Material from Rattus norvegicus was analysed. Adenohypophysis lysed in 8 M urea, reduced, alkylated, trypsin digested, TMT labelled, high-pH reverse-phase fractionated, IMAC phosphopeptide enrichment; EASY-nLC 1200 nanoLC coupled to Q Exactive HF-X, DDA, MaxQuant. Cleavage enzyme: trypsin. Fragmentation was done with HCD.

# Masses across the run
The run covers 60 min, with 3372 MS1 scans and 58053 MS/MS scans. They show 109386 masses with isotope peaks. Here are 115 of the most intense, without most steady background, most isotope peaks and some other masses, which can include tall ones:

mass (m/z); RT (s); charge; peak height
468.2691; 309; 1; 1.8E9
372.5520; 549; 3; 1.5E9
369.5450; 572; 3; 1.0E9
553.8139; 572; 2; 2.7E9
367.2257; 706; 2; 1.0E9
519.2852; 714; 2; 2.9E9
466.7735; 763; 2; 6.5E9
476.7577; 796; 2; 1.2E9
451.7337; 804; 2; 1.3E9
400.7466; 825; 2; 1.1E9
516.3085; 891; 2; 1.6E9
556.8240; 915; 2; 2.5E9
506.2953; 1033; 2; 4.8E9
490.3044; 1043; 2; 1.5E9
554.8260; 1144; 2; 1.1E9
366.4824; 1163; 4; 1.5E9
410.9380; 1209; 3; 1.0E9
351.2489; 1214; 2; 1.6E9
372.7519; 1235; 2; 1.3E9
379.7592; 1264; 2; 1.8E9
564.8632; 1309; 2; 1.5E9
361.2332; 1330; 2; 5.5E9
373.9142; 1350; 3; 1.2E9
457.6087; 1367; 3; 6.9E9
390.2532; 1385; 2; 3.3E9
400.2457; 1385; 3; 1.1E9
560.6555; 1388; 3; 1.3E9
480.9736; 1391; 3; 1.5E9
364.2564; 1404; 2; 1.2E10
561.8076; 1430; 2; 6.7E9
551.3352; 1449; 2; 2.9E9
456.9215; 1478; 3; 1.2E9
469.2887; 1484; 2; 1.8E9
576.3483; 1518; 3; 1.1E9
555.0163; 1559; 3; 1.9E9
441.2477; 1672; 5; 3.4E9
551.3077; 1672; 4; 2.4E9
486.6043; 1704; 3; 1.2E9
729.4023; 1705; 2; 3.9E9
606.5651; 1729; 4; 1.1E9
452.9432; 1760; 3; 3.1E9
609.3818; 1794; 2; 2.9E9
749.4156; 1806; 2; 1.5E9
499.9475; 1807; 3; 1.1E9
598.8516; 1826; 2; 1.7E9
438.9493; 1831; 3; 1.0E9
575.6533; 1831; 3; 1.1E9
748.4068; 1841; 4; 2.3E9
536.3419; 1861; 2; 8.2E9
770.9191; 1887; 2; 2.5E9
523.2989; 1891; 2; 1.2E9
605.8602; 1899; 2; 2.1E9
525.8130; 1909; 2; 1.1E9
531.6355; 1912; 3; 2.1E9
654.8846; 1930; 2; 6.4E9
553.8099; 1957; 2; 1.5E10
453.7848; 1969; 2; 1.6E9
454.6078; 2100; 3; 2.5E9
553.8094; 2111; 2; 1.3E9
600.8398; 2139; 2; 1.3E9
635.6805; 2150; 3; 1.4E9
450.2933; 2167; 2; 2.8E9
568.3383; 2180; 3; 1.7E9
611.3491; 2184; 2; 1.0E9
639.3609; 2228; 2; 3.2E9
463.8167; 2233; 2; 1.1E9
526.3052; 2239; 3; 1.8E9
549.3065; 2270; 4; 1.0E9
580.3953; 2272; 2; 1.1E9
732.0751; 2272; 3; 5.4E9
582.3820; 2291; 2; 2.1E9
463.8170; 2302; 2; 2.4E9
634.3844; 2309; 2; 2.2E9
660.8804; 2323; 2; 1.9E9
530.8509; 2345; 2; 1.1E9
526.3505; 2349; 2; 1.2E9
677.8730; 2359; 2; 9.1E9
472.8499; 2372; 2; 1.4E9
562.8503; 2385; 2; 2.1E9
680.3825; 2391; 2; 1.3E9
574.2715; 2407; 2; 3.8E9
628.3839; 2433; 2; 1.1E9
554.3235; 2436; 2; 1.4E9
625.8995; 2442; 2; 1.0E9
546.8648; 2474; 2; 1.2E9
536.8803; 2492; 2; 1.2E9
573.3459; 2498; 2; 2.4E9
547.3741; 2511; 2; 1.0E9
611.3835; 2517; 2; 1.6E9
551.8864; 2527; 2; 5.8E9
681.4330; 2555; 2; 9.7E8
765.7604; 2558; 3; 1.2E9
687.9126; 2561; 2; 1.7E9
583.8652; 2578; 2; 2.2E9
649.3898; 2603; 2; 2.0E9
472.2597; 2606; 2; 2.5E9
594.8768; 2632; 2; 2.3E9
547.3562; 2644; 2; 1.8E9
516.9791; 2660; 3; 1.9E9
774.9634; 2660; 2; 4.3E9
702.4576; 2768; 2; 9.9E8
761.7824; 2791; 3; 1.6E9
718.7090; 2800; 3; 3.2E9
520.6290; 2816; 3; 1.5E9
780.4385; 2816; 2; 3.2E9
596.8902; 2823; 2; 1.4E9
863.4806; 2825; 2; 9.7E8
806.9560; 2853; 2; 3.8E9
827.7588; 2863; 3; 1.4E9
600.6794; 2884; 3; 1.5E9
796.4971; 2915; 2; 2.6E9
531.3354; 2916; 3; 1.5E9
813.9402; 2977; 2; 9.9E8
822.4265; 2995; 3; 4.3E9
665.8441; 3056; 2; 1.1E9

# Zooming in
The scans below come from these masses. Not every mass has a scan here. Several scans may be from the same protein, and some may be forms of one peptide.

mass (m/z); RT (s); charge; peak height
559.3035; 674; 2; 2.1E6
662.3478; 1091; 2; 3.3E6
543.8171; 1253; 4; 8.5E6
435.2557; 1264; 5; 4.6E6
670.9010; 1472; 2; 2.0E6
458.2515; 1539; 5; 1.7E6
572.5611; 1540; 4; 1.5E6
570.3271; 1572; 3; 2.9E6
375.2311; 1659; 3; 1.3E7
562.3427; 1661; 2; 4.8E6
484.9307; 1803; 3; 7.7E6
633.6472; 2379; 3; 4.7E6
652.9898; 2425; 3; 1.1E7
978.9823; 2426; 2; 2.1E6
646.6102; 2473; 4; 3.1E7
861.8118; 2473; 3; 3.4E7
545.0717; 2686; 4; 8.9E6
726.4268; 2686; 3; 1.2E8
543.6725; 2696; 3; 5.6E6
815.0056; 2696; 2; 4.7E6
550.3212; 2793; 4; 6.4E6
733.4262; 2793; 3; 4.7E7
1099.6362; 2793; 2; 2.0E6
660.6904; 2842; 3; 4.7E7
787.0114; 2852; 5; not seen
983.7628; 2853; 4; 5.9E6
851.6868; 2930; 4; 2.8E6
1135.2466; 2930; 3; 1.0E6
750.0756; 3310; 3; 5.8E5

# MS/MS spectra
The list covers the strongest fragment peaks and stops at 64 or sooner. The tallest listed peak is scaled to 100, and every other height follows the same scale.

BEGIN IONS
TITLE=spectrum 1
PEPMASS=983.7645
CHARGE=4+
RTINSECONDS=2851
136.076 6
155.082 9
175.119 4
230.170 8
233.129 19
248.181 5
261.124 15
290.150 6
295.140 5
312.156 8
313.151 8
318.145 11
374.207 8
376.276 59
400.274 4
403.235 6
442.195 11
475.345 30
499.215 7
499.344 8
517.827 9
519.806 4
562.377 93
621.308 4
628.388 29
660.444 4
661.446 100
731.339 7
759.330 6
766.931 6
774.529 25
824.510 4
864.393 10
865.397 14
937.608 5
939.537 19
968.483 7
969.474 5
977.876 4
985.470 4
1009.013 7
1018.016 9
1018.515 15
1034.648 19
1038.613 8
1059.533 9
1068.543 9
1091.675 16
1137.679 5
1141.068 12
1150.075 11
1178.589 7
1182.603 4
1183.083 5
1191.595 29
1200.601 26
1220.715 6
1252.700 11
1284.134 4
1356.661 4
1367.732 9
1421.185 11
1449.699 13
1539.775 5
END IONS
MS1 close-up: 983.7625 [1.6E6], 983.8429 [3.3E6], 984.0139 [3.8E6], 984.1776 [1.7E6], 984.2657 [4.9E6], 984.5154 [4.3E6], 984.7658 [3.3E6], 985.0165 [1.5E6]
Hits:
  [+229.1629]-GLVEPVDVVDN[+0.9840]GDGTHTVTYTPSQEGPYIVSVK[+229.1629], probability 98%
From: Filamin B (Flnb, A0A0G2JXT8)
Peak annotations:
| m/z | ion |
|---|---|
| 136.076 | Y immonium |
| 155.082 | int. GP |
| 230.170 | intact tag |
| 233.129 | int. PY-28 |
| 261.124 | int. PY |
| 295.140 | int. PSQ-18 |
| 312.156 | int. PVD |
| 313.151 | int. PSQ |
| 318.145 | int. GPY |
| 374.207 | int. PYI |
| 376.276 | y1 |
| 400.274 | b2 |
| 442.195 | int. PSQE |
| 475.345 | y2 |
| 499.215 | int. PSQEG |
| 499.344 | b3 |
| 517.827 | y7^2 |
| 562.377 | y3 |
| 628.388 | b4 |
| 661.446 | y4 |
| 766.931 | y12^2 |
| 774.529 | y5 |
| 824.510 | b6 |
| 939.537 | b7 |
| 968.483 | b17^2 |
| 1009.013 | b18-18^2 |
| 1018.016 | b18^2 |
| 1018.515 | b18^2 M+1 |
| 1034.648 | y7 |
| 1038.613 | b8 |
| 1059.533 | b19-18^2 |
| 1068.543 | b19^2 |
| 1091.675 | y8 |
| 1137.679 | b9 |
| 1141.068 | b20-18^2 |
| 1150.075 | b20^2 |
| 1191.595 | b21-18^2 |
| 1200.601 | b21^2 |
| 1220.715 | y9 |
| 1252.700 | b10 |
| 1284.134 | b23-17^2 |
| 1356.661 | b24^2 |
| 1367.732 | b11 |
| 1421.185 | b25^2 |
| 1449.699 | b26^2 |
| 1539.775 | b13 |

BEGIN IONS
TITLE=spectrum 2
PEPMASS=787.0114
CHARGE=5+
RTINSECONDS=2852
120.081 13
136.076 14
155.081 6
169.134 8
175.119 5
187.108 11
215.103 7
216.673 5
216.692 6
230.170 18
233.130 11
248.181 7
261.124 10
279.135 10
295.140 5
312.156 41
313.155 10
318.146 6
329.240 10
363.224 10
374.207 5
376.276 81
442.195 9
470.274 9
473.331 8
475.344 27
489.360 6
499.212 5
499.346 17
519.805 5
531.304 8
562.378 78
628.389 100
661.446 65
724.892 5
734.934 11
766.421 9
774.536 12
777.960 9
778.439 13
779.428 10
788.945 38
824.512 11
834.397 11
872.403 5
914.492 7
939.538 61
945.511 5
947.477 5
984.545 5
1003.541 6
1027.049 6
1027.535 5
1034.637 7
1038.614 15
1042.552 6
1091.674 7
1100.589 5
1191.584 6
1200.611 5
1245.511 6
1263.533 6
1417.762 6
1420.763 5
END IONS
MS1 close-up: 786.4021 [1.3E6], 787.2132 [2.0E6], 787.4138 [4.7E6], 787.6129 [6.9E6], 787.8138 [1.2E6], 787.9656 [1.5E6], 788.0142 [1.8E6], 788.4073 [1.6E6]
Relative to scan 1, the neutral mass is about 1.01 Da lighter. Shared peaks include scan 1's b8, y1, y2, y3, y4, y5, y7 and y8.
Hits:
  [+229.1629]-GLVEPVDVVDNGDGTHTVTYTPSQEGPYIVSVK[+229.1629], probability 90%
From: Filamin B (Flnb, A0A0G2JXT8)
Peak annotations:
| m/z | ion |
|---|---|
| 136.076 | Y immonium |
| 155.081 | int. GP |
| 187.108 | int. VS |
| 215.103 | int. VD |
| 230.170 | intact tag |
| 233.130 | int. PY-28 |
| 261.124 | int. PY |
| 312.156 | int. PVD |
| 318.146 | int. GPY |
| 374.207 | int. PYI |
| 376.276 | y1 |
| 442.195 | int. PSQE |
| 475.344 | y2 |
| 499.212 | int. PSQEG |
| 499.346 | b3 |
| 562.378 | y3 |
| 628.389 | b4 |
| 661.446 | y4 |
| 774.536 | y5 |
| 779.428 | y19^3 |
| 824.512 | b6 |
| 939.538 | b7 |
| 1034.637 | y7 |
| 1038.614 | b8 |
| 1091.674 | y8 |
| 1191.584 | b21-17^2 |

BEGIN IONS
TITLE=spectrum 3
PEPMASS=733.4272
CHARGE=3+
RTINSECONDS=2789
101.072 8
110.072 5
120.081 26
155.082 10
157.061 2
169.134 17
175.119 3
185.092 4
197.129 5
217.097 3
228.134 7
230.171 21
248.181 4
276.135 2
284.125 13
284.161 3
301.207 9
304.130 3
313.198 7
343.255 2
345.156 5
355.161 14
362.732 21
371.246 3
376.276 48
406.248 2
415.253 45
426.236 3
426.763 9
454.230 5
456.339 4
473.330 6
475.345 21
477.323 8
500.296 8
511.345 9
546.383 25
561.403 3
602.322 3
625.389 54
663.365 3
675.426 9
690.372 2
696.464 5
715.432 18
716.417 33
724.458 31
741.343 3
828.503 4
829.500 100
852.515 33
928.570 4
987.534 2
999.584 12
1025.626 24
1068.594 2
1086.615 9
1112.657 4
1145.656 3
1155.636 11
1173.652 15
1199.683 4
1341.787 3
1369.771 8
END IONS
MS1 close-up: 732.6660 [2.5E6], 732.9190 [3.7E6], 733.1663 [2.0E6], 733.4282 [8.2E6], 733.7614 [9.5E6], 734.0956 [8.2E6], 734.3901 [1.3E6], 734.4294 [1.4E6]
Hits:
  [+229.1629]-APLNVQFSSPVPGEAVK[+229.1629], probability 99%
From: Filamin B (Flnb, A0A0G2JXT8)
Peak annotations:
| m/z | ion |
|---|---|
| 101.072 | Q immonium |
| 120.081 | F immonium |
| 155.082 | int. PG |
| 169.134 | int. PV-28 |
| 185.092 | int. SP |
| 197.129 | int. PV |
| 228.134 | int. LN |
| 230.171 | intact tag |
| 276.135 | int. QF |
| 284.125 | int. PGE |
| 284.161 | int. SPV |
| 301.207 | b1 |
| 355.161 | int. PGEA |
| 376.276 | y1 |
| 406.248 | y6-18^2 |
| 415.253 | y6^2 |
| 454.230 | int. PGEAV |
| 475.345 | y2 |
| 511.345 | b3 |
| 546.383 | y3 |
| 625.389 | b4 |
| 675.426 | y4 |
| 696.464 | a5 |
| 724.458 | b5 |
| 829.500 | y6 |
| 852.515 | b6 |
| 928.570 | y7 |
| 999.584 | b7 |
| 1025.626 | y8 |
| 1086.615 | b8 |
| 1112.657 | y9 |
| 1145.656 | a9 |
| 1155.636 | b9-18 |
| 1173.652 | b9 |
| 1199.683 | y10 |
| 1369.771 | b11 |

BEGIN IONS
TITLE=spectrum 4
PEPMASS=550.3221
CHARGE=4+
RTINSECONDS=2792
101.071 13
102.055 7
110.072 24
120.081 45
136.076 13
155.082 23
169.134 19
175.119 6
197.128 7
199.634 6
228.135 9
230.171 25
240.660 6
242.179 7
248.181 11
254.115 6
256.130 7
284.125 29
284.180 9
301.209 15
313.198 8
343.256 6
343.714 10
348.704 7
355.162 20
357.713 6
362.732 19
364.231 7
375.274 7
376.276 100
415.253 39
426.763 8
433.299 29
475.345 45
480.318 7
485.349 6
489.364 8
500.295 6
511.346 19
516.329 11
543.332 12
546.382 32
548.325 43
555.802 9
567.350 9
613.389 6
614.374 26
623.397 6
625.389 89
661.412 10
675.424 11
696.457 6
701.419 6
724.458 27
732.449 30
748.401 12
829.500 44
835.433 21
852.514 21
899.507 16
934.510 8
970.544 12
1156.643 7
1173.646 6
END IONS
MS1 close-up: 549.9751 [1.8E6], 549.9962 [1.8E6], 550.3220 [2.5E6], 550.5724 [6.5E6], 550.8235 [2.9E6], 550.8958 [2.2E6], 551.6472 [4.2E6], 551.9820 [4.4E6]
Same neutral mass as scan 3, in a different charge state and at about the same time. Recurring here: that scan's b6, b9, y1, y2, y3, y4, y6 and y6^2.
Hits:
  [+229.1629]-APLNVQFSSPVPGEAVK[+229.1629], probability 99%
From: Filamin B (Flnb, A0A0G2JXT8)
Peak annotations:
| m/z | ion |
|---|---|
| 101.071 | Q immonium |
| 102.055 | E immonium |
| 120.081 | F immonium |
| 155.082 | int. PG |
| 169.134 | int. PV-28 |
| 197.128 | int. PV |
| 228.135 | int. LN |
| 230.171 | intact tag |
| 284.125 | int. PGE |
| 301.209 | b1 |
| 355.162 | int. PGEA |
| 376.276 | y1 |
| 415.253 | y6^2 |
| 475.345 | y2 |
| 511.346 | b3 |
| 546.382 | y3 |
| 625.389 | b4 |
| 675.424 | y4 |
| 696.457 | a5 |
| 724.458 | b5 |
| 732.449 | y5 |
| 829.500 | y6 |
| 852.514 | b6 |
| 1173.646 | b9 |

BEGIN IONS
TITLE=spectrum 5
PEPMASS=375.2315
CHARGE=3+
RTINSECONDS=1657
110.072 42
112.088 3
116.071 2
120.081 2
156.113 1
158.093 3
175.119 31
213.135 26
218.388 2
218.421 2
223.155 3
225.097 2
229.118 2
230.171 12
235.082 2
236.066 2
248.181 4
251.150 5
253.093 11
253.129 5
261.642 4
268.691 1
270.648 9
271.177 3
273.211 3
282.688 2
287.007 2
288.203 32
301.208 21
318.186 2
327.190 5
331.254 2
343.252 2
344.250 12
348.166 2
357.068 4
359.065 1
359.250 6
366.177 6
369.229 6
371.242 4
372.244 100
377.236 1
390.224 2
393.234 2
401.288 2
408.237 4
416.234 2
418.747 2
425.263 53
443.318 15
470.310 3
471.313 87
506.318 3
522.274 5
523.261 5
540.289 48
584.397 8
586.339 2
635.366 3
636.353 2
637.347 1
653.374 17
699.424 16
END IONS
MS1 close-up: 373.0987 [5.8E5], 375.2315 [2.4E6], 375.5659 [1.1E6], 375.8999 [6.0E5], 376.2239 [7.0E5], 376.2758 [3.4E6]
Hits:
  [+229.1629]-AAVLDHLR, probability 99%
From: Similar to RIKEN cDNA 1110055N21 (Predicted) (Ints5, A6HZX2)
Peak annotations:
| m/z | ion |
|---|---|
| 110.072 | H immonium |
| 112.088 | R-17 immonium |
| 158.093 | y1-17 |
| 175.119 | y1 |
| 213.135 | y3^2 |
| 223.155 | int. HL-28 |
| 225.097 | int. DH-28 |
| 229.118 | int. LD |
| 230.171 | intact tag |
| 251.150 | int. HL |
| 253.093 | int. DH |
| 261.642 | y4-18^2 |
| 270.648 | y4^2 |
| 271.177 | y2-17 |
| 273.211 | a1 |
| 288.203 | y2 |
| 301.208 | b1 |
| 318.186 | y5-18^2 |
| 327.190 | y5^2 |
| 344.250 | a2 |
| 366.177 | int. LDH |
| 369.229 | parent-18^3 |
| 372.244 | b2 |
| 408.237 | y3-17 |
| 418.747 | b6^2 |
| 425.263 | y3 |
| 443.318 | a3 |
| 471.313 | b3 |
| 522.274 | y4-18 |
| 523.261 | y4-17 |
| 540.289 | y4 |
| 584.397 | b4 |
| 635.366 | y5-18 |
| 636.353 | y5-17 |
| 653.374 | y5 |
| 699.424 | b5 |

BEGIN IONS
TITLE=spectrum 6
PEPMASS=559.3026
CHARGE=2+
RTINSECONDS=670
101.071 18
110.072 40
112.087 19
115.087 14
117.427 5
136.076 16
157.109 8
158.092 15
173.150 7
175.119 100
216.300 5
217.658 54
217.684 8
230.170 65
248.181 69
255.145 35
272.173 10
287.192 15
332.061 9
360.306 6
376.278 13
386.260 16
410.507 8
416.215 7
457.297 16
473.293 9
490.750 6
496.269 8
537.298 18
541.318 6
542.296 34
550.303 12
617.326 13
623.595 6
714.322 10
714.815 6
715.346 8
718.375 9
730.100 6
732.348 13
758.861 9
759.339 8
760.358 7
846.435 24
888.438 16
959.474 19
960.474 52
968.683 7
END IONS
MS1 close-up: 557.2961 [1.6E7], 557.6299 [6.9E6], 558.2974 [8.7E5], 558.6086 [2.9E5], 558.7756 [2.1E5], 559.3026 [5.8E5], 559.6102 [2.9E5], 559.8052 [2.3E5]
Hits:
  [+229.1629]-GVAC[+57.0215]TQPR, probability 99%
From: RNA helicase (Dhx15, D3ZD97)
Peak annotations:
| m/z | ion |
|---|---|
| 101.071 | Q immonium |
| 112.087 | R-17 immonium |
| 157.109 | y1-18 |
| 158.092 | y1-17 |
| 175.119 | y1 |
| 230.170 | intact tag |
| 255.145 | y2-17 |
| 272.173 | y2 |
| 287.192 | b1 |
| 386.260 | b2 |
| 416.215 | y7^2 |
| 457.297 | b3 |
| 550.303 | parent-18^2 |
| 617.326 | b4 |
| 718.375 | b5 |
| 732.348 | y6 |
| 846.435 | b6 |

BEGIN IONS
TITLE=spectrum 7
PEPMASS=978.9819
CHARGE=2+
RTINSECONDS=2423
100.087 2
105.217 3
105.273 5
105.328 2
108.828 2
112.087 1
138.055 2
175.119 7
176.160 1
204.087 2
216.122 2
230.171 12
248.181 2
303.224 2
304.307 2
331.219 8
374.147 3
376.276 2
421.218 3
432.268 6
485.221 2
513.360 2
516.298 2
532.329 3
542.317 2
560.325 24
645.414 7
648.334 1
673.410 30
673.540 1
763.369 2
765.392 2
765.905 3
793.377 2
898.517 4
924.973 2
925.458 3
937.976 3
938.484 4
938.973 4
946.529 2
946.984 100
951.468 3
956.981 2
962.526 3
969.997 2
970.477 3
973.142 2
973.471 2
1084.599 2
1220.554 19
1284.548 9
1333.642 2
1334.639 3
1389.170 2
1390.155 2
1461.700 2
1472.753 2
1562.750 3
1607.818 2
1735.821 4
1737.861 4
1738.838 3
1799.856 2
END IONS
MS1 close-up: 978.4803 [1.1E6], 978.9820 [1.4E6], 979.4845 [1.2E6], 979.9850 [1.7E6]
Hits:
  [+229.1629]-TTQIPQWC[+57.0215]VEYM[+15.9949]R, probability 99%
From: RNA helicase (Dhx15, D3ZD97)
Peak annotations:
| m/z | ion |
|---|---|
| 112.087 | R-17 immonium |
| 175.119 | y1 |
| 230.171 | intact tag |
| 303.224 | a1 |
| 331.219 | b1 |
| 421.218 | y3-64 |
| 432.268 | b2 |
| 485.221 | y3 |
| 532.329 | a3 |
| 542.317 | b3-18 |
| 560.325 | b3 |
| 645.414 | a4 |
| 673.410 | b4 |
| 898.517 | b6 |
| 946.984 | parent-64^2 |
| 970.477 | parent-17^2 |
| 1084.599 | b7 |
| 1220.554 | y9-64 |
| 1284.548 | y9 |
| 1333.642 | y10-64 |
| 1334.639 | y10-64 M+1 |
| 1461.700 | y11-64 |
| 1472.753 | b10 |
| 1562.750 | y12-64 |

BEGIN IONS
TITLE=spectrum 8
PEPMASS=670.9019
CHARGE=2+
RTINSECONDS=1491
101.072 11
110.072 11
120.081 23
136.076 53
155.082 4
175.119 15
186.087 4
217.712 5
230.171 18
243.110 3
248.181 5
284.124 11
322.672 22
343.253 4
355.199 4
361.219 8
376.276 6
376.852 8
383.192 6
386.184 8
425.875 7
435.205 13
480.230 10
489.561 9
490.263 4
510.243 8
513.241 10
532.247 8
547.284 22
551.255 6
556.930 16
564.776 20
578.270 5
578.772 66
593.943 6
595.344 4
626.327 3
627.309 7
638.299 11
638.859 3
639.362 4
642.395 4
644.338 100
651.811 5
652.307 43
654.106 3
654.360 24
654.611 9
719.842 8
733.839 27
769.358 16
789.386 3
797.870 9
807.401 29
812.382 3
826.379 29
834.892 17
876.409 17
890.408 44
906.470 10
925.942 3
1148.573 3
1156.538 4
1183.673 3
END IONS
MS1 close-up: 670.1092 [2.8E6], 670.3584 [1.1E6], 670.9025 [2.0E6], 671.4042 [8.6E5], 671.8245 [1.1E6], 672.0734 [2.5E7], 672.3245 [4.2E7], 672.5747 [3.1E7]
Hits: not identified

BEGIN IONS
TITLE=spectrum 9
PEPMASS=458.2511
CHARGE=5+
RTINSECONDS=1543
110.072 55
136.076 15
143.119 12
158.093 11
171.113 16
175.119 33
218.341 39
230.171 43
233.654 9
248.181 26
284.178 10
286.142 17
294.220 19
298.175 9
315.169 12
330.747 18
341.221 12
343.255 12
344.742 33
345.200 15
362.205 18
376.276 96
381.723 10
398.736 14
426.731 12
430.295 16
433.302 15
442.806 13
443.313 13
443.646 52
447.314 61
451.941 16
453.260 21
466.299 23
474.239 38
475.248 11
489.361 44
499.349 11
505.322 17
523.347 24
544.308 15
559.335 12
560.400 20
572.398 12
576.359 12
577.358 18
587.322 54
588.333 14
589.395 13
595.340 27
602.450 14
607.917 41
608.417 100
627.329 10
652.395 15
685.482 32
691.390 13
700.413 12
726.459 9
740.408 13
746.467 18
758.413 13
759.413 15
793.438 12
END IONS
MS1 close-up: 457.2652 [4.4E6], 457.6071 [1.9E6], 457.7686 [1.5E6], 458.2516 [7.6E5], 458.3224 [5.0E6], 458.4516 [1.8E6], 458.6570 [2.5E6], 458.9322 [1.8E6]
Hits:
  [+229.1629]-DEILAN[+0.9840]GGSLSHHHGVGK[+229.1629], probability 90%
From: Alkyldihydroxyacetonephosphate synthase, peroxisomal (Agps, Q9EQR2)
Peak annotations:
| m/z | ion |
|---|---|
| 110.072 | H immonium |
| 230.171 | intact tag |
| 315.169 | int. GGSL |
| 345.200 | b1 |
| 376.276 | y1 |
| 433.302 | y2 |
| 474.239 | b2 |
| 475.248 | int. LSHH |
| 544.308 | y8^2 |
| 559.335 | a3 |
| 587.322 | b3 |
| 589.395 | y4 |
| 700.413 | b4 |
| 726.459 | y5 |

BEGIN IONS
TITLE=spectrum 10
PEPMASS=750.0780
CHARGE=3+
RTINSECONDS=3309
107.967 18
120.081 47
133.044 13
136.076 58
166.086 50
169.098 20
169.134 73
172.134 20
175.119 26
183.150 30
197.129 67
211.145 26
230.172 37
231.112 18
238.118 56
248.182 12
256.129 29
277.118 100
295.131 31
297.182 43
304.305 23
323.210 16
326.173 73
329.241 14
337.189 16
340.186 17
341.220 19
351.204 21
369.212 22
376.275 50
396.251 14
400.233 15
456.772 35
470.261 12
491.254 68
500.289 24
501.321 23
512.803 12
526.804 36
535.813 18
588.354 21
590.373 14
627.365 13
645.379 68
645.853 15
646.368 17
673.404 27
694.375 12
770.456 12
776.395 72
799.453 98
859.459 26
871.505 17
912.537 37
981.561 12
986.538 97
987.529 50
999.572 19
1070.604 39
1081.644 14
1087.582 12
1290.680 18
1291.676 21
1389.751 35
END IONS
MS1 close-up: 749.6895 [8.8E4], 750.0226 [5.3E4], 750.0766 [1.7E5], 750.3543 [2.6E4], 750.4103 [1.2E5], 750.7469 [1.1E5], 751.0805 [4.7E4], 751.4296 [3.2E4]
Hits:
  [+229.1629]-VTASGPGLSAYGVPASLPVEF, probability 99%
From: Filamin B (Flnb, A0A0G2JXT8)
Peak annotations:
| m/z | ion |
|---|---|
| 120.081 | F immonium |
| 136.076 | Y immonium |
| 166.086 | y1 |
| 230.172 | intact tag |
| 238.118 | int. PAS-18 |
| 256.129 | int. PAS |
| 277.118 | y2-18 |
| 295.131 | y2 |
| 326.173 | int. PVE |
| 329.241 | b1 |
| 369.212 | int. PASL |
| 491.254 | y4 |
| 501.321 | b3 |
| 588.354 | b4 |
| 627.365 | b5-18 |
| 645.379 | b5 |
| 799.453 | b7 |
| 859.459 | y8 |
| 912.537 | b8 |
| 981.561 | b9-18 |
| 999.572 | b9 |
| 1070.604 | b10 |
| 1290.680 | b12 |
| 1291.676 | b12 M+1 |
| 1389.751 | b13 |

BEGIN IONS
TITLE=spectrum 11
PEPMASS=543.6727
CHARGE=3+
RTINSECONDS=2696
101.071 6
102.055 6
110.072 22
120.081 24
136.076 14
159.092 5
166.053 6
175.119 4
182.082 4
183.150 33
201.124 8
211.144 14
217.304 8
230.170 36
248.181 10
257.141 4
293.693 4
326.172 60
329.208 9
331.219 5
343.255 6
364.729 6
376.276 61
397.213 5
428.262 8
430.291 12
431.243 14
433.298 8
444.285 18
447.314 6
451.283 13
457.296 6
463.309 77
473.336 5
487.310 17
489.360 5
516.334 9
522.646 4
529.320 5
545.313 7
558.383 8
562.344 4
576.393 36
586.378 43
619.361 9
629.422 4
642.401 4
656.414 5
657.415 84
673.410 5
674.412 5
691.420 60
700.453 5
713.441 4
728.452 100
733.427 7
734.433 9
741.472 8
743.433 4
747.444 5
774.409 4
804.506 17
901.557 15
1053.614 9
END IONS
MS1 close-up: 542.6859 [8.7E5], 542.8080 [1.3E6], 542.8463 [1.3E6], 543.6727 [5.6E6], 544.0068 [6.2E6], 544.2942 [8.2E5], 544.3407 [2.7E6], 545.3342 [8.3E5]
Hits:
  [+229.1629]-TVGVAAPLDLSK[+229.1629], probability 99%
From: Filamin B (Flnb, A0A0G2JXT8)
Peak annotations:
| m/z | ion |
|---|---|
| 183.150 | int. PL-28 |
| 201.124 | int. LS |
| 211.144 | int. PL |
| 230.170 | intact tag |
| 326.172 | int. PLD |
| 331.219 | b1 |
| 376.276 | y1 |
| 430.291 | b2 |
| 451.283 | y6^2 |
| 463.309 | y2 |
| 487.310 | b3 |
| 558.383 | y3-18 |
| 576.393 | y3 |
| 586.378 | b4 |
| 629.422 | a5 |
| 657.415 | b5 |
| 673.410 | y4-18 |
| 691.420 | y4 |
| 700.453 | a6 |
| 728.452 | b6 |
| 804.506 | y5 |
| 901.557 | y6 |
| 1053.614 | b9 |

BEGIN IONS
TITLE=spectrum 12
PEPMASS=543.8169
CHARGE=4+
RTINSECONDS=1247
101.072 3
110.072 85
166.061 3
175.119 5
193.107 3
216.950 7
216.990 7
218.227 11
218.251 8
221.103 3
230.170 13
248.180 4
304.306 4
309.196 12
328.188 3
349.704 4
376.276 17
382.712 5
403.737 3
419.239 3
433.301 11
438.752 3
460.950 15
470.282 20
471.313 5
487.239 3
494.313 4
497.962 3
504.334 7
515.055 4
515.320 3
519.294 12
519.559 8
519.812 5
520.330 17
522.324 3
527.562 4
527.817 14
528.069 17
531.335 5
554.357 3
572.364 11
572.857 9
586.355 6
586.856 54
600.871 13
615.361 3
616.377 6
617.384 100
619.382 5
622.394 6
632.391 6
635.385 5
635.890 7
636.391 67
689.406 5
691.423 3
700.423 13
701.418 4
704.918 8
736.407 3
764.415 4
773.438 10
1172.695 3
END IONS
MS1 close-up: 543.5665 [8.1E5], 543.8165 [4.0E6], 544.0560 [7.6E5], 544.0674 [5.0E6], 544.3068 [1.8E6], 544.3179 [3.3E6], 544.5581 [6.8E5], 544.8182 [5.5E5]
Hits:
  [+229.1629]-K[+229.1629]GEITGQVHM[+15.9949]PSGK[+229.1629], probability 99%
From: Filamin B (Flnb, A0A0G2JXT8)
Peak annotations:
| m/z | ion |
|---|---|
| 101.072 | Q immonium |
| 110.072 | H immonium |
| 230.170 | intact tag |
| 309.196 | y4^2 |
| 376.276 | y1 |
| 382.712 | y5^2 |
| 433.301 | y2 |
| 470.282 | b9^3 |
| 494.313 | b5^2 |
| 519.294 | b10^3 |
| 520.330 | y3 |
| 527.817 | parent-64^4 |
| 528.069 | parent-64^4 M+1 |
| 586.856 | b7^2 |
| 617.384 | y4 |
| 636.391 | b8^2 |
| 700.423 | y5-64 |
| 704.918 | b9^2 |
| 764.415 | y5 |
| 1172.695 | b7 |

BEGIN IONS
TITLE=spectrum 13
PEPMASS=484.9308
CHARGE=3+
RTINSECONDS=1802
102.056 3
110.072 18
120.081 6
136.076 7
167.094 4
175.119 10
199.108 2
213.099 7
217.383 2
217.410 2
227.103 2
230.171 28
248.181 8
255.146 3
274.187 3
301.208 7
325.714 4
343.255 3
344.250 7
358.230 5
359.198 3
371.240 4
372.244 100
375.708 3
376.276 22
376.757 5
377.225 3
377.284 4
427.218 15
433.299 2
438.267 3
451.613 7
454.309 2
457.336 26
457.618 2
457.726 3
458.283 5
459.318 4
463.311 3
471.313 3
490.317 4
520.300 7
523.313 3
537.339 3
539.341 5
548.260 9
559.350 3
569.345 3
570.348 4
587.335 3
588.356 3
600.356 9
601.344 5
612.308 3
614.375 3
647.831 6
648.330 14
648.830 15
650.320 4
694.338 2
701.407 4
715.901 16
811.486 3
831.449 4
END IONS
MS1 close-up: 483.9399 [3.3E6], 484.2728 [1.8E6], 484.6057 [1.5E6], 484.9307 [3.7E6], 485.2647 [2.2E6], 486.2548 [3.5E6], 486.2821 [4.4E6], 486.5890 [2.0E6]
Hits: unidentified

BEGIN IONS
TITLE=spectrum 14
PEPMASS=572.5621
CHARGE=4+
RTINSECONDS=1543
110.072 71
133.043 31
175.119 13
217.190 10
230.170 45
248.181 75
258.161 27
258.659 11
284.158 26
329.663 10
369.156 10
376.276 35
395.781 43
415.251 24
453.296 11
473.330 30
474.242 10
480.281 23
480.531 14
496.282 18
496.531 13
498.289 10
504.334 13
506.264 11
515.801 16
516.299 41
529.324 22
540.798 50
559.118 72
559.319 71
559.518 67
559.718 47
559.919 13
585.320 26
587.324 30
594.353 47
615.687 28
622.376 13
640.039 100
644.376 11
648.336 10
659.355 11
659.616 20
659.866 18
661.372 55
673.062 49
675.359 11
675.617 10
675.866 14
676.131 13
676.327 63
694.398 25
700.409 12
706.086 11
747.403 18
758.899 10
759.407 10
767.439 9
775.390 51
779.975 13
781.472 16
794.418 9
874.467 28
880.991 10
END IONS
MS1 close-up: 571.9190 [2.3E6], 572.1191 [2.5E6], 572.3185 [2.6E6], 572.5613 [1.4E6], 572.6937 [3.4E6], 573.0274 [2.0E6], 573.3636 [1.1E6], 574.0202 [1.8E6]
Hits: not identified

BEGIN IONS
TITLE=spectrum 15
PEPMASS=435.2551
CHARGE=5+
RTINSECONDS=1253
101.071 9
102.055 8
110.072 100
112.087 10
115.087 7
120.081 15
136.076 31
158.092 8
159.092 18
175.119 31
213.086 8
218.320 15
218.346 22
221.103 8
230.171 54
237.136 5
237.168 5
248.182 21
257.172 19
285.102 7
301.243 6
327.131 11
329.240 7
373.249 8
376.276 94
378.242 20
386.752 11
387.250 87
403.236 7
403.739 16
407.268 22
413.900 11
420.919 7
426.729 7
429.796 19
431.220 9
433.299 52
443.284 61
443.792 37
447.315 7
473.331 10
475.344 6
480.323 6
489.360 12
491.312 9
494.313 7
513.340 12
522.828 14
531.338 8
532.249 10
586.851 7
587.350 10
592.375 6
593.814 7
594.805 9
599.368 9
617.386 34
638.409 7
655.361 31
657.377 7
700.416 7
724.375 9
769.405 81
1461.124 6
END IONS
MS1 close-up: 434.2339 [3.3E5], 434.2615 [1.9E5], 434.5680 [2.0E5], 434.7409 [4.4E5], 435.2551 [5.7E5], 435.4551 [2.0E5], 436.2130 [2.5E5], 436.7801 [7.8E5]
The same neutral mass as scan 12, in a different charge state and at about the same time. Recurring here: scan 12's b5^2, b7^2, y1, y2 and y4.
Hits:
  [+229.1629]-K[+229.1629]GEITGQVHM[+15.9949]PSGK[+229.1629], probability 99%
From: Filamin B (Flnb, A0A0G2JXT8)
Peak annotations:
| m/z | ion |
|---|---|
| 101.071 | Q immonium |
| 102.055 | E immonium |
| 110.072 | H immonium |
| 230.171 | intact tag |
| 376.276 | y1 |
| 378.242 | b3-18^2 |
| 387.250 | b3^2 |
| 433.299 | y2 |
| 443.792 | b4^2 |
| 494.313 | b5^2 |
| 522.828 | b6^2 |
| 586.851 | b7^2 |
| 587.350 | b7^2 M+1 |
| 599.368 | y4-18 |
| 617.386 | y4 |
| 700.416 | y5-64 |

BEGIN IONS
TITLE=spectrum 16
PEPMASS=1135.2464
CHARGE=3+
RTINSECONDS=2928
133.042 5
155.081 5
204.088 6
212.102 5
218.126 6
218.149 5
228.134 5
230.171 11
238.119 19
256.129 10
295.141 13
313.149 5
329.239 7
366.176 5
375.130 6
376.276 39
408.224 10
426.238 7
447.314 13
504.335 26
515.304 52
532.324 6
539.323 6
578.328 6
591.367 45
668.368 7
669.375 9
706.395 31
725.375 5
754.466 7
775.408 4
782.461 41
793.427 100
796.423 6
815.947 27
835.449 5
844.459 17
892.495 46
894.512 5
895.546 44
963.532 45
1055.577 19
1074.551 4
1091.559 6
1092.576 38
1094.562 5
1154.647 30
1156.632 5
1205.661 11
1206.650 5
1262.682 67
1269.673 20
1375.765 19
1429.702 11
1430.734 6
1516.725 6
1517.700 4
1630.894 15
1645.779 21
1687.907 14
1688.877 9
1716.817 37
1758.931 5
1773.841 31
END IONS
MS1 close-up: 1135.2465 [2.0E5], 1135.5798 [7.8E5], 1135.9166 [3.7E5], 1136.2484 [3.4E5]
Hits:
  [+229.1629]-VGEPGILC[+57.0215]VDC[+57.0215]SEAGPGTLGLEAVSDSGAK[+229.1629], probability 99%
From: Filamin B (Flnb, A0A0G2JXT8)
Peak annotations:
| m/z | ion |
|---|---|
| 133.042 | C(cam) immonium |
| 155.081 | int. PG |
| 212.102 | int. GPG |
| 230.171 | intact tag |
| 238.119 | int. PGT-18 |
| 256.129 | int. PGT |
| 313.149 | int. GPGT |
| 329.239 | b1 |
| 376.276 | y1 |
| 426.238 | int. PGTLG |
| 447.314 | y2 |
| 504.335 | y3 |
| 515.304 | b3 |
| 539.323 | int. PGTLGL |
| 591.367 | y4 |
| 669.375 | b5 |
| 706.395 | y5 |
| 754.466 | a6 |
| 775.408 | y6-18 |
| 782.461 | b6 |
| 793.427 | y6 |
| 815.947 | y15^2 |
| 835.449 | y16-18^2 |
| 844.459 | y16^2 |
| 892.495 | y7 |
| 895.546 | b7 |
| 963.532 | y8 |
| 1055.577 | b8 |
| 1092.576 | y9 |
| 1154.647 | b9 |
| 1205.661 | y10 |
| 1262.682 | y11 |
| 1269.673 | b10 |
| 1375.765 | y12 |
| 1429.702 | b11 |
| 1516.725 | b12 |
| 1630.894 | y15 |
| 1645.779 | b13 |
| 1687.907 | y16 |
| 1716.817 | b14 |
| 1758.931 | y17 |
| 1773.841 | b15 |

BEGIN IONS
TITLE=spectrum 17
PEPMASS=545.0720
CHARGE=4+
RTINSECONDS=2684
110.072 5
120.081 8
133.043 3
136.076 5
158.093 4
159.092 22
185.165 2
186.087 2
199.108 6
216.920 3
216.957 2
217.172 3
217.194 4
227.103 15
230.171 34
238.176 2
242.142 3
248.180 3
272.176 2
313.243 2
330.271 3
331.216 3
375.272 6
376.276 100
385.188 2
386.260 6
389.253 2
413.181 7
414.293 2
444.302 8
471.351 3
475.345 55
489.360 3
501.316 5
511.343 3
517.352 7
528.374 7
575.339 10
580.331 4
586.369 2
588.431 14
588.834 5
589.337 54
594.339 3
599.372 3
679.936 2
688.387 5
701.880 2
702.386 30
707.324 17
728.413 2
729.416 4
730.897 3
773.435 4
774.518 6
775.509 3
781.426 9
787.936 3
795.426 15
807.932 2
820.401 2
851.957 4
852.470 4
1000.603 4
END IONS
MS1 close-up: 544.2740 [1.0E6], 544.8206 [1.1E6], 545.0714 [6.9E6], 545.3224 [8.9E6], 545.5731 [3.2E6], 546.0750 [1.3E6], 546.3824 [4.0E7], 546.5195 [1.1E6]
Hits:
  [+229.1629]-TC[+57.0215]TDIK[+229.1629]PEWLVK[+229.1629], probability 99%
From: RNA helicase (Dhx15, D3ZD97)
Peak annotations:
| m/z | ion |
|---|---|
| 133.043 | C(cam) immonium |
| 159.092 | W immonium |
| 199.108 | int. PE-28 |
| 227.103 | int. PE |
| 230.171 | intact tag |
| 238.176 | y2^2 |
| 331.216 | b1 |
| 376.276 | y1 |
| 413.181 | int. PEW |
| 471.351 | int. IK[+229.1629] |
| 475.345 | y2 |
| 580.331 | b6-18^2 |
| 588.431 | y3 |
| 589.337 | b6^2 |
| 702.386 | b8^2 |
| 707.324 | b4 |
| 795.426 | b9^2 |
| 820.401 | b5 |
| 1000.603 | y6 |

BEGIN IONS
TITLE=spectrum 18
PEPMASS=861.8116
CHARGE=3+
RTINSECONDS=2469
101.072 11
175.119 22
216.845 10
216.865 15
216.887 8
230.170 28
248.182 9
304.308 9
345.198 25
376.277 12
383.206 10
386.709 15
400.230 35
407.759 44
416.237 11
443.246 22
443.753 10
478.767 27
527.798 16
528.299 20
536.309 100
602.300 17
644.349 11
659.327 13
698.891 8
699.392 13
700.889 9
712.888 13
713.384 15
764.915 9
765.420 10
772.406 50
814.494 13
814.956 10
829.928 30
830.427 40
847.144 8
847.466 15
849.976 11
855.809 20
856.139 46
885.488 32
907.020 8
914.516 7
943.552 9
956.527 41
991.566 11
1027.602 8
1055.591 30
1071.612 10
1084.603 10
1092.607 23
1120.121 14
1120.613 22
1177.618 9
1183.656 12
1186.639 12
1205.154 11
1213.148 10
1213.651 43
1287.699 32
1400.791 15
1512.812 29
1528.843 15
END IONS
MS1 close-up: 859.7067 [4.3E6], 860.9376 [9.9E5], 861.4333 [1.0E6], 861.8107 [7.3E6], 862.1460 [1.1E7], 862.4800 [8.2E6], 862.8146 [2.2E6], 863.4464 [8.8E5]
Hits:
  [+229.1629]-DAGEGLLAVQITDQEGK[+229.1629]PQR, probability 99%
From: Filamin B (Flnb, A0A0G2JXT8)
Peak annotations:
| m/z | ion |
|---|---|
| 101.072 | Q immonium |
| 175.119 | y1 |
| 230.170 | intact tag |
| 345.198 | b1 |
| 383.206 | y3-17 |
| 400.230 | y3 |
| 407.759 | y5^2 |
| 416.237 | b2 |
| 527.798 | y7-17^2 |
| 528.299 | y7-17^2 M+1 |
| 536.309 | y7^2 |
| 602.300 | b4 |
| 644.349 | y9^2 |
| 659.327 | b5 |
| 700.889 | y10^2 |
| 764.915 | y11^2 |
| 765.420 | y11^2 M+1 |
| 772.406 | b6 |
| 849.976 | y13^2 |
| 855.809 | parent-18^3 |
| 856.139 | parent-17^3 |
| 885.488 | b7 |
| 943.552 | y6 |
| 956.527 | b8 |
| 991.566 | y16^2 |
| 1027.602 | a9 |
| 1055.591 | b9 |
| 1071.612 | y7 |
| 1084.603 | y18^2 |
| 1092.607 | b17^2 |
| 1120.121 | y19^2 |
| 1183.656 | b10 |
| 1186.639 | y8 |
| 1205.154 | b19^2 |
| 1287.699 | y9 |
| 1400.791 | y10 |
| 1512.812 | b13 |
| 1528.843 | y11 |

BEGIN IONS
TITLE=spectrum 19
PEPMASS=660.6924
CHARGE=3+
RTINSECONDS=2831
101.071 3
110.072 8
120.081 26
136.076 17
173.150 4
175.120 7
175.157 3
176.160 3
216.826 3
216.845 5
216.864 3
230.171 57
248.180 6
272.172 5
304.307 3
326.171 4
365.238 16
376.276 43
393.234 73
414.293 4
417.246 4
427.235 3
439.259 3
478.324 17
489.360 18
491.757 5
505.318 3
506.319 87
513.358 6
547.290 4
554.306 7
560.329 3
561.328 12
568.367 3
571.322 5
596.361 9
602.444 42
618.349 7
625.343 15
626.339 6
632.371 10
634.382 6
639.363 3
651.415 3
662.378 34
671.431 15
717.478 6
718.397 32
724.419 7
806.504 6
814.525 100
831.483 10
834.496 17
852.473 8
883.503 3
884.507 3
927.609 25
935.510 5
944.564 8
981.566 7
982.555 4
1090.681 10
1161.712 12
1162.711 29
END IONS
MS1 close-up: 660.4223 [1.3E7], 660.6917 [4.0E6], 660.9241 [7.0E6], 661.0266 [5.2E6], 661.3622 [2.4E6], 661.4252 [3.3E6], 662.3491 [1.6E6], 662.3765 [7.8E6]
Hits:
  [+229.1629]-ALVTGYFM[+15.9949]QVAHLER, probability 99%
From: RNA helicase (Dhx15, D3ZD97)
Peak annotations:
| m/z | ion |
|---|---|
| 101.071 | Q immonium |
| 110.072 | H immonium |
| 120.081 | F immonium |
| 136.076 | Y immonium |
| 175.120 | y1 |
| 230.171 | intact tag |
| 414.293 | b2 |
| 417.246 | y3 |
| 513.358 | b3 |
| 554.306 | y4 |
| 625.343 | y5 |
| 639.363 | parent-64^3 |
| 671.431 | b5 |
| 724.419 | y6 |
| 806.504 | a6 |
| 834.496 | b6 |
| 852.473 | y7 |
| 935.510 | y8-64 |
| 981.566 | b7 |
Probable second peptide in the scan: [+229.1629]-YLPDIIK[+229.1629]/2 at m/z 660.42, with y1 376.276, y2 489.360, b2 506.319, y3 602.444, y4 717.478, b4 718.397, y5 814.525, b5 831.483, y6 927.609, b6 944.564

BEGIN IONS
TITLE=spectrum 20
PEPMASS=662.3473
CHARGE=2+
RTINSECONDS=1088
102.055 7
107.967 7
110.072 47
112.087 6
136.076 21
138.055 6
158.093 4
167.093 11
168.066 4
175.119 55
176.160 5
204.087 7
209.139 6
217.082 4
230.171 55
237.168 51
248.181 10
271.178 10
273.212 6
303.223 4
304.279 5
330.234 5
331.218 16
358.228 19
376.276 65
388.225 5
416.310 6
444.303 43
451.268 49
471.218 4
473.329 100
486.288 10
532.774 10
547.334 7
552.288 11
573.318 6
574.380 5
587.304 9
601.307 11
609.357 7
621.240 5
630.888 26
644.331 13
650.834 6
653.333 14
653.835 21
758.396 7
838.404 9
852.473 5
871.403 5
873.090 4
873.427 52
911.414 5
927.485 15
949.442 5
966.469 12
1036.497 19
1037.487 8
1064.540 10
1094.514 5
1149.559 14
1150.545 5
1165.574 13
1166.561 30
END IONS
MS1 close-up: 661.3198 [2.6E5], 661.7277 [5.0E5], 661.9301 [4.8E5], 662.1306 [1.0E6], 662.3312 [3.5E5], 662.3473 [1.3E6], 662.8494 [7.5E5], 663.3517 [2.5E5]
Hits:
  [+229.1629]-QQSANDYIR, probability 99%
From: CKLF-like MARVEL transmembrane domain containing 4 (Cmtm4, A0ABK0L8K2)
Peak annotations:
| m/z | ion |
|---|---|
| 112.087 | R-17 immonium |
| 136.076 | Y immonium |
| 158.093 | y1-17 |
| 175.119 | y1 |
| 230.171 | intact tag |
| 271.178 | y2-17 |
| 330.234 | a1 |
| 358.228 | b1 |
| 451.268 | y3 |
| 486.288 | b2 |
| 573.318 | b3 |
| 653.333 | parent-18^2 |
| 653.835 | parent-17^2 |
| 758.396 | b5 |
| 838.404 | y7 |
| 873.427 | b6 |
| 949.442 | y8-17 |
| 966.469 | y8 |
| 1036.497 | b7 |
| 1149.559 | b8 |

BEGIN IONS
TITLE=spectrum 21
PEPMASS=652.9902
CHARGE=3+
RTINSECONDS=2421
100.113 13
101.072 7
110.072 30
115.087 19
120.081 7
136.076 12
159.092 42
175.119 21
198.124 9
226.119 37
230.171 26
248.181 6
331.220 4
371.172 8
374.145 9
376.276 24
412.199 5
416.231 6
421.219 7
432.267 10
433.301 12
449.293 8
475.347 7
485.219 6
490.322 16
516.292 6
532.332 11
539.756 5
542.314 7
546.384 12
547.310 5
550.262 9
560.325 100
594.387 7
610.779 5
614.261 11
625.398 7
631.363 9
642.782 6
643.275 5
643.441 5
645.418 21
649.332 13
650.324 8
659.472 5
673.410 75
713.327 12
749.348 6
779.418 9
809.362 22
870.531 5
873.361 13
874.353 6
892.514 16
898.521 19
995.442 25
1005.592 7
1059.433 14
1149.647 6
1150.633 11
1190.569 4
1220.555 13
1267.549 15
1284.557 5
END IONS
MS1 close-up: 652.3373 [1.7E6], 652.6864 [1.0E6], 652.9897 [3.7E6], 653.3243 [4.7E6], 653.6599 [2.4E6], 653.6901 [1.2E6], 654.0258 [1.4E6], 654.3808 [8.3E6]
Same neutral mass as scan 7, in a different charge state and at about the same time. The peaks in common include that scan's b1, b2, b3, b4, b6, y1, y3 and y9.
Hits:
  [+229.1629]-TTQIPQWC[+57.0215]VEYM[+15.9949]R, probability 99%
From: RNA helicase (Dhx15, D3ZD97)
Peak annotations:
| m/z | ion |
|---|---|
| 101.072 | Q immonium |
| 136.076 | Y immonium |
| 159.092 | W immonium |
| 175.119 | y1 |
| 198.124 | int. PQ-28 |
| 226.119 | int. PQ |
| 230.171 | intact tag |
| 331.220 | b1 |
| 412.199 | int. PQW |
| 421.219 | y3-64 |
| 432.267 | b2 |
| 485.219 | y3 |
| 532.332 | a3 |
| 542.314 | b3-18 |
| 550.262 | y4-64 |
| 560.325 | b3 |
| 610.779 | y9-64^2 |
| 614.261 | y4 |
| 642.782 | y9^2 |
| 645.418 | a4 |
| 649.332 | y5-64 |
| 673.410 | b4 |
| 713.327 | y5 |
| 809.362 | y6-64 |
| 870.531 | a6 |
| 873.361 | y6 |
| 898.521 | b6 |
| 995.442 | y7-64 |
| 1059.433 | y7 |
| 1220.555 | y9-64 |
| 1284.557 | y9 |

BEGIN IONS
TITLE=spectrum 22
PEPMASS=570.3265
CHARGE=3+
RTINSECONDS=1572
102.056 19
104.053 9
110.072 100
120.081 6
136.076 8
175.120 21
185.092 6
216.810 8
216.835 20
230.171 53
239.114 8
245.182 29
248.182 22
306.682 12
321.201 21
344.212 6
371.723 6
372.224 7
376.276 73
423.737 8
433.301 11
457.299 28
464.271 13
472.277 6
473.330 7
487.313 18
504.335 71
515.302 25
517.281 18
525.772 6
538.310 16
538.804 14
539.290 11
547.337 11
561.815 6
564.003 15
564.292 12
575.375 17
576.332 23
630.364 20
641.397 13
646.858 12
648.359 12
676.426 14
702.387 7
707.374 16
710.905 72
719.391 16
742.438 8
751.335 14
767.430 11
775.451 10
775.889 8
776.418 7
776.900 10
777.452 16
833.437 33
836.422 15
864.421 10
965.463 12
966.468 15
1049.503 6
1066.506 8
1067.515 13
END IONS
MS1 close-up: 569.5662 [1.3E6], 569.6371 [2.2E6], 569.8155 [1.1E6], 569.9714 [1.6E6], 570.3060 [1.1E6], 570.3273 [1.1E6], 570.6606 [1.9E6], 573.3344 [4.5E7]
Hits:
  [+229.1629]-YAPSANVTTAQK[+229.1629], probability 99%
From: Tyrosyl-DNA phosphodiesterase 1 (Tdp1, Q4G056)
Peak annotations:
| m/z | ion |
|---|---|
| 136.076 | Y immonium |
| 230.171 | intact tag |
| 376.276 | y1 |
| 464.271 | b2 |
| 487.313 | y2-17 |
| 504.335 | y2 |
| 575.375 | y3 |
| 648.359 | b4 |
| 676.426 | y4 |
| 719.391 | b5 |
| 833.437 | b6 |

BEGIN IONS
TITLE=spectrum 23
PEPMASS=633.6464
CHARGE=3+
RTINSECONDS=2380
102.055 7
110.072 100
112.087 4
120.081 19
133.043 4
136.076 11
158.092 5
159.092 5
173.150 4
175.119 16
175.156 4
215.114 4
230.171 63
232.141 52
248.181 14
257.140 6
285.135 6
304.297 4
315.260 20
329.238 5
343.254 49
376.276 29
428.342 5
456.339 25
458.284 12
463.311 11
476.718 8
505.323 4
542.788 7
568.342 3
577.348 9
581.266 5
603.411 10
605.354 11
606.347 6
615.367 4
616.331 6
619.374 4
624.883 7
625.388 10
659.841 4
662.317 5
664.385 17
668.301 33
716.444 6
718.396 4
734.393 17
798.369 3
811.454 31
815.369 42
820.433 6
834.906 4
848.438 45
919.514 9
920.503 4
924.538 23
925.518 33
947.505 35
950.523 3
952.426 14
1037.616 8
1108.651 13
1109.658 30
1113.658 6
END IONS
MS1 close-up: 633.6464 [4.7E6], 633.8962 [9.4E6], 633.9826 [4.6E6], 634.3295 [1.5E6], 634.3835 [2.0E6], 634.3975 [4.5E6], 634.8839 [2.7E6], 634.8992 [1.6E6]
Hits:
  [+229.1629]-VEFENVHFSYADGR, probability 99%
From: ATP-binding cassette sub-family B member 6 (Abcb6, O70595)
Peak annotations:
| m/z | ion |
|---|---|
| 102.055 | E immonium |
| 110.072 | H immonium |
| 112.087 | R-17 immonium |
| 120.081 | F immonium |
| 136.076 | Y immonium |
| 158.092 | y1-17 |
| 175.119 | y1 |
| 215.114 | y2-17 |
| 230.171 | intact tag |
| 232.141 | y2 |
| 257.140 | int. HF-28 |
| 285.135 | int. HF |
| 329.238 | b1 |
| 458.284 | b2 |
| 476.718 | y8^2 |
| 542.788 | b7^2 |
| 577.348 | a3 |
| 581.266 | y5 |
| 605.354 | b3 |
| 659.841 | b9^2 |
| 668.301 | y6 |
| 734.393 | b4 |
| 815.369 | y7 |
| 848.438 | b5 |
| 919.514 | a6 |
| 947.505 | b6 |
| 952.426 | y8 |
Probable second peptide in the scan: [+229.1629]-LIFSNSK[+229.1629]/2 at m/z 633.90, with y1 376.276, b2 456.339, y2 463.311, b3 603.411, y4 664.385, y5 811.454, y6 924.538

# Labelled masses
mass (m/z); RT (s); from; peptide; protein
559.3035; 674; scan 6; [+229.1629]-GVAC[+57.0215]TQPR; Dhx15
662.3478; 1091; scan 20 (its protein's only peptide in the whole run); [+229.1629]-QQSANDYIR; Cmtm4 (rests on one peptide)
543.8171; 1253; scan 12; [+229.1629]-K[+229.1629]GEITGQVHM[+15.9949]PSGK[+229.1629]; Flnb
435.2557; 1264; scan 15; [+229.1629]-K[+229.1629]GEITGQVHM[+15.9949]PSGK[+229.1629]; Flnb
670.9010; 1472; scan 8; unknown; -
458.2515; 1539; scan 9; [+229.1629]-DEILAN[+0.9840]GGSLSHHHGVGK[+229.1629]; Agps
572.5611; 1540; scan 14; unknown; -
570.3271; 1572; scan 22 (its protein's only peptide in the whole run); [+229.1629]-YAPSANVTTAQK[+229.1629]; Tdp1 (rests on one peptide)
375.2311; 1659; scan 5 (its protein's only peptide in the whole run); [+229.1629]-AAVLDHLR; Ints5 (rests on one peptide)
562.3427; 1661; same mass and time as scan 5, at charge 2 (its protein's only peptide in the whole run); [+229.1629]-AAVLDHLR; Ints5 (rests on one peptide)
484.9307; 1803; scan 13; unknown; -
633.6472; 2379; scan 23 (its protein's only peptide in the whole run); [+229.1629]-VEFENVHFSYADGR; Abcb6 (rests on one peptide)
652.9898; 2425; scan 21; [+229.1629]-TTQIPQWC[+57.0215]VEYM[+15.9949]R; Dhx15
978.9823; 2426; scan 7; [+229.1629]-TTQIPQWC[+57.0215]VEYM[+15.9949]R; Dhx15
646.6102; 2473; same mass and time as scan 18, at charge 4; [+229.1629]-DAGEGLLAVQITDQEGK[+229.1629]PQR; Flnb
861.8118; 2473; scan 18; [+229.1629]-DAGEGLLAVQITDQEGK[+229.1629]PQR; Flnb
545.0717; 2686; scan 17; [+229.1629]-TC[+57.0215]TDIK[+229.1629]PEWLVK[+229.1629]; Dhx15
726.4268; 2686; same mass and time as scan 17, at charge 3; [+229.1629]-TC[+57.0215]TDIK[+229.1629]PEWLVK[+229.1629]; Dhx15
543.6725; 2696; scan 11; [+229.1629]-TVGVAAPLDLSK[+229.1629]; Flnb
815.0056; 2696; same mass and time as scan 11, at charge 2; [+229.1629]-TVGVAAPLDLSK[+229.1629]; Flnb
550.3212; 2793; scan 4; [+229.1629]-APLNVQFSSPVPGEAVK[+229.1629]; Flnb
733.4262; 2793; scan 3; [+229.1629]-APLNVQFSSPVPGEAVK[+229.1629]; Flnb
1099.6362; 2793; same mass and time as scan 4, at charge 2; [+229.1629]-APLNVQFSSPVPGEAVK[+229.1629]; Flnb
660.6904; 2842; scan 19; [+229.1629]-ALVTGYFM[+15.9949]QVAHLER; Dhx15
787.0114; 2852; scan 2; [+229.1629]-GLVEPVDVVDNGDGTHTVTYTPSQEGPYIVSVK[+229.1629]; Flnb
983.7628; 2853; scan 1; [+229.1629]-GLVEPVDVVDN[+0.9840]GDGTHTVTYTPSQEGPYIVSVK[+229.1629]; Flnb
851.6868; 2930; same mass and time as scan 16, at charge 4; [+229.1629]-VGEPGILC[+57.0215]VDC[+57.0215]SEAGPGTLGLEAVSDSGAK[+229.1629]; Flnb
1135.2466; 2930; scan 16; [+229.1629]-VGEPGILC[+57.0215]VDC[+57.0215]SEAGPGTLGLEAVSDSGAK[+229.1629]; Flnb
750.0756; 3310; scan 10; [+229.1629]-VTASGPGLSAYGVPASLPVEF; Flnb

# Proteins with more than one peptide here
- Scans 1, 2, 3, 4, 10, 11, 12, 15, 16 and 18: 7 peptides of Filamin B (Flnb, A0A0G2JXT8). These scans cover residues 878-894, 935-946, 1148-1177, 1464-1496, 1520-1540, 1546-1565 and 1757-1770 of its 2602 residues.
- Scans 6, 7, 17, 19 and 21: 4 peptides of RNA helicase (Dhx15, D3ZD97). These scans cover residues 168-180, 188-195, 693-707 and 750-761 of its 796 residues.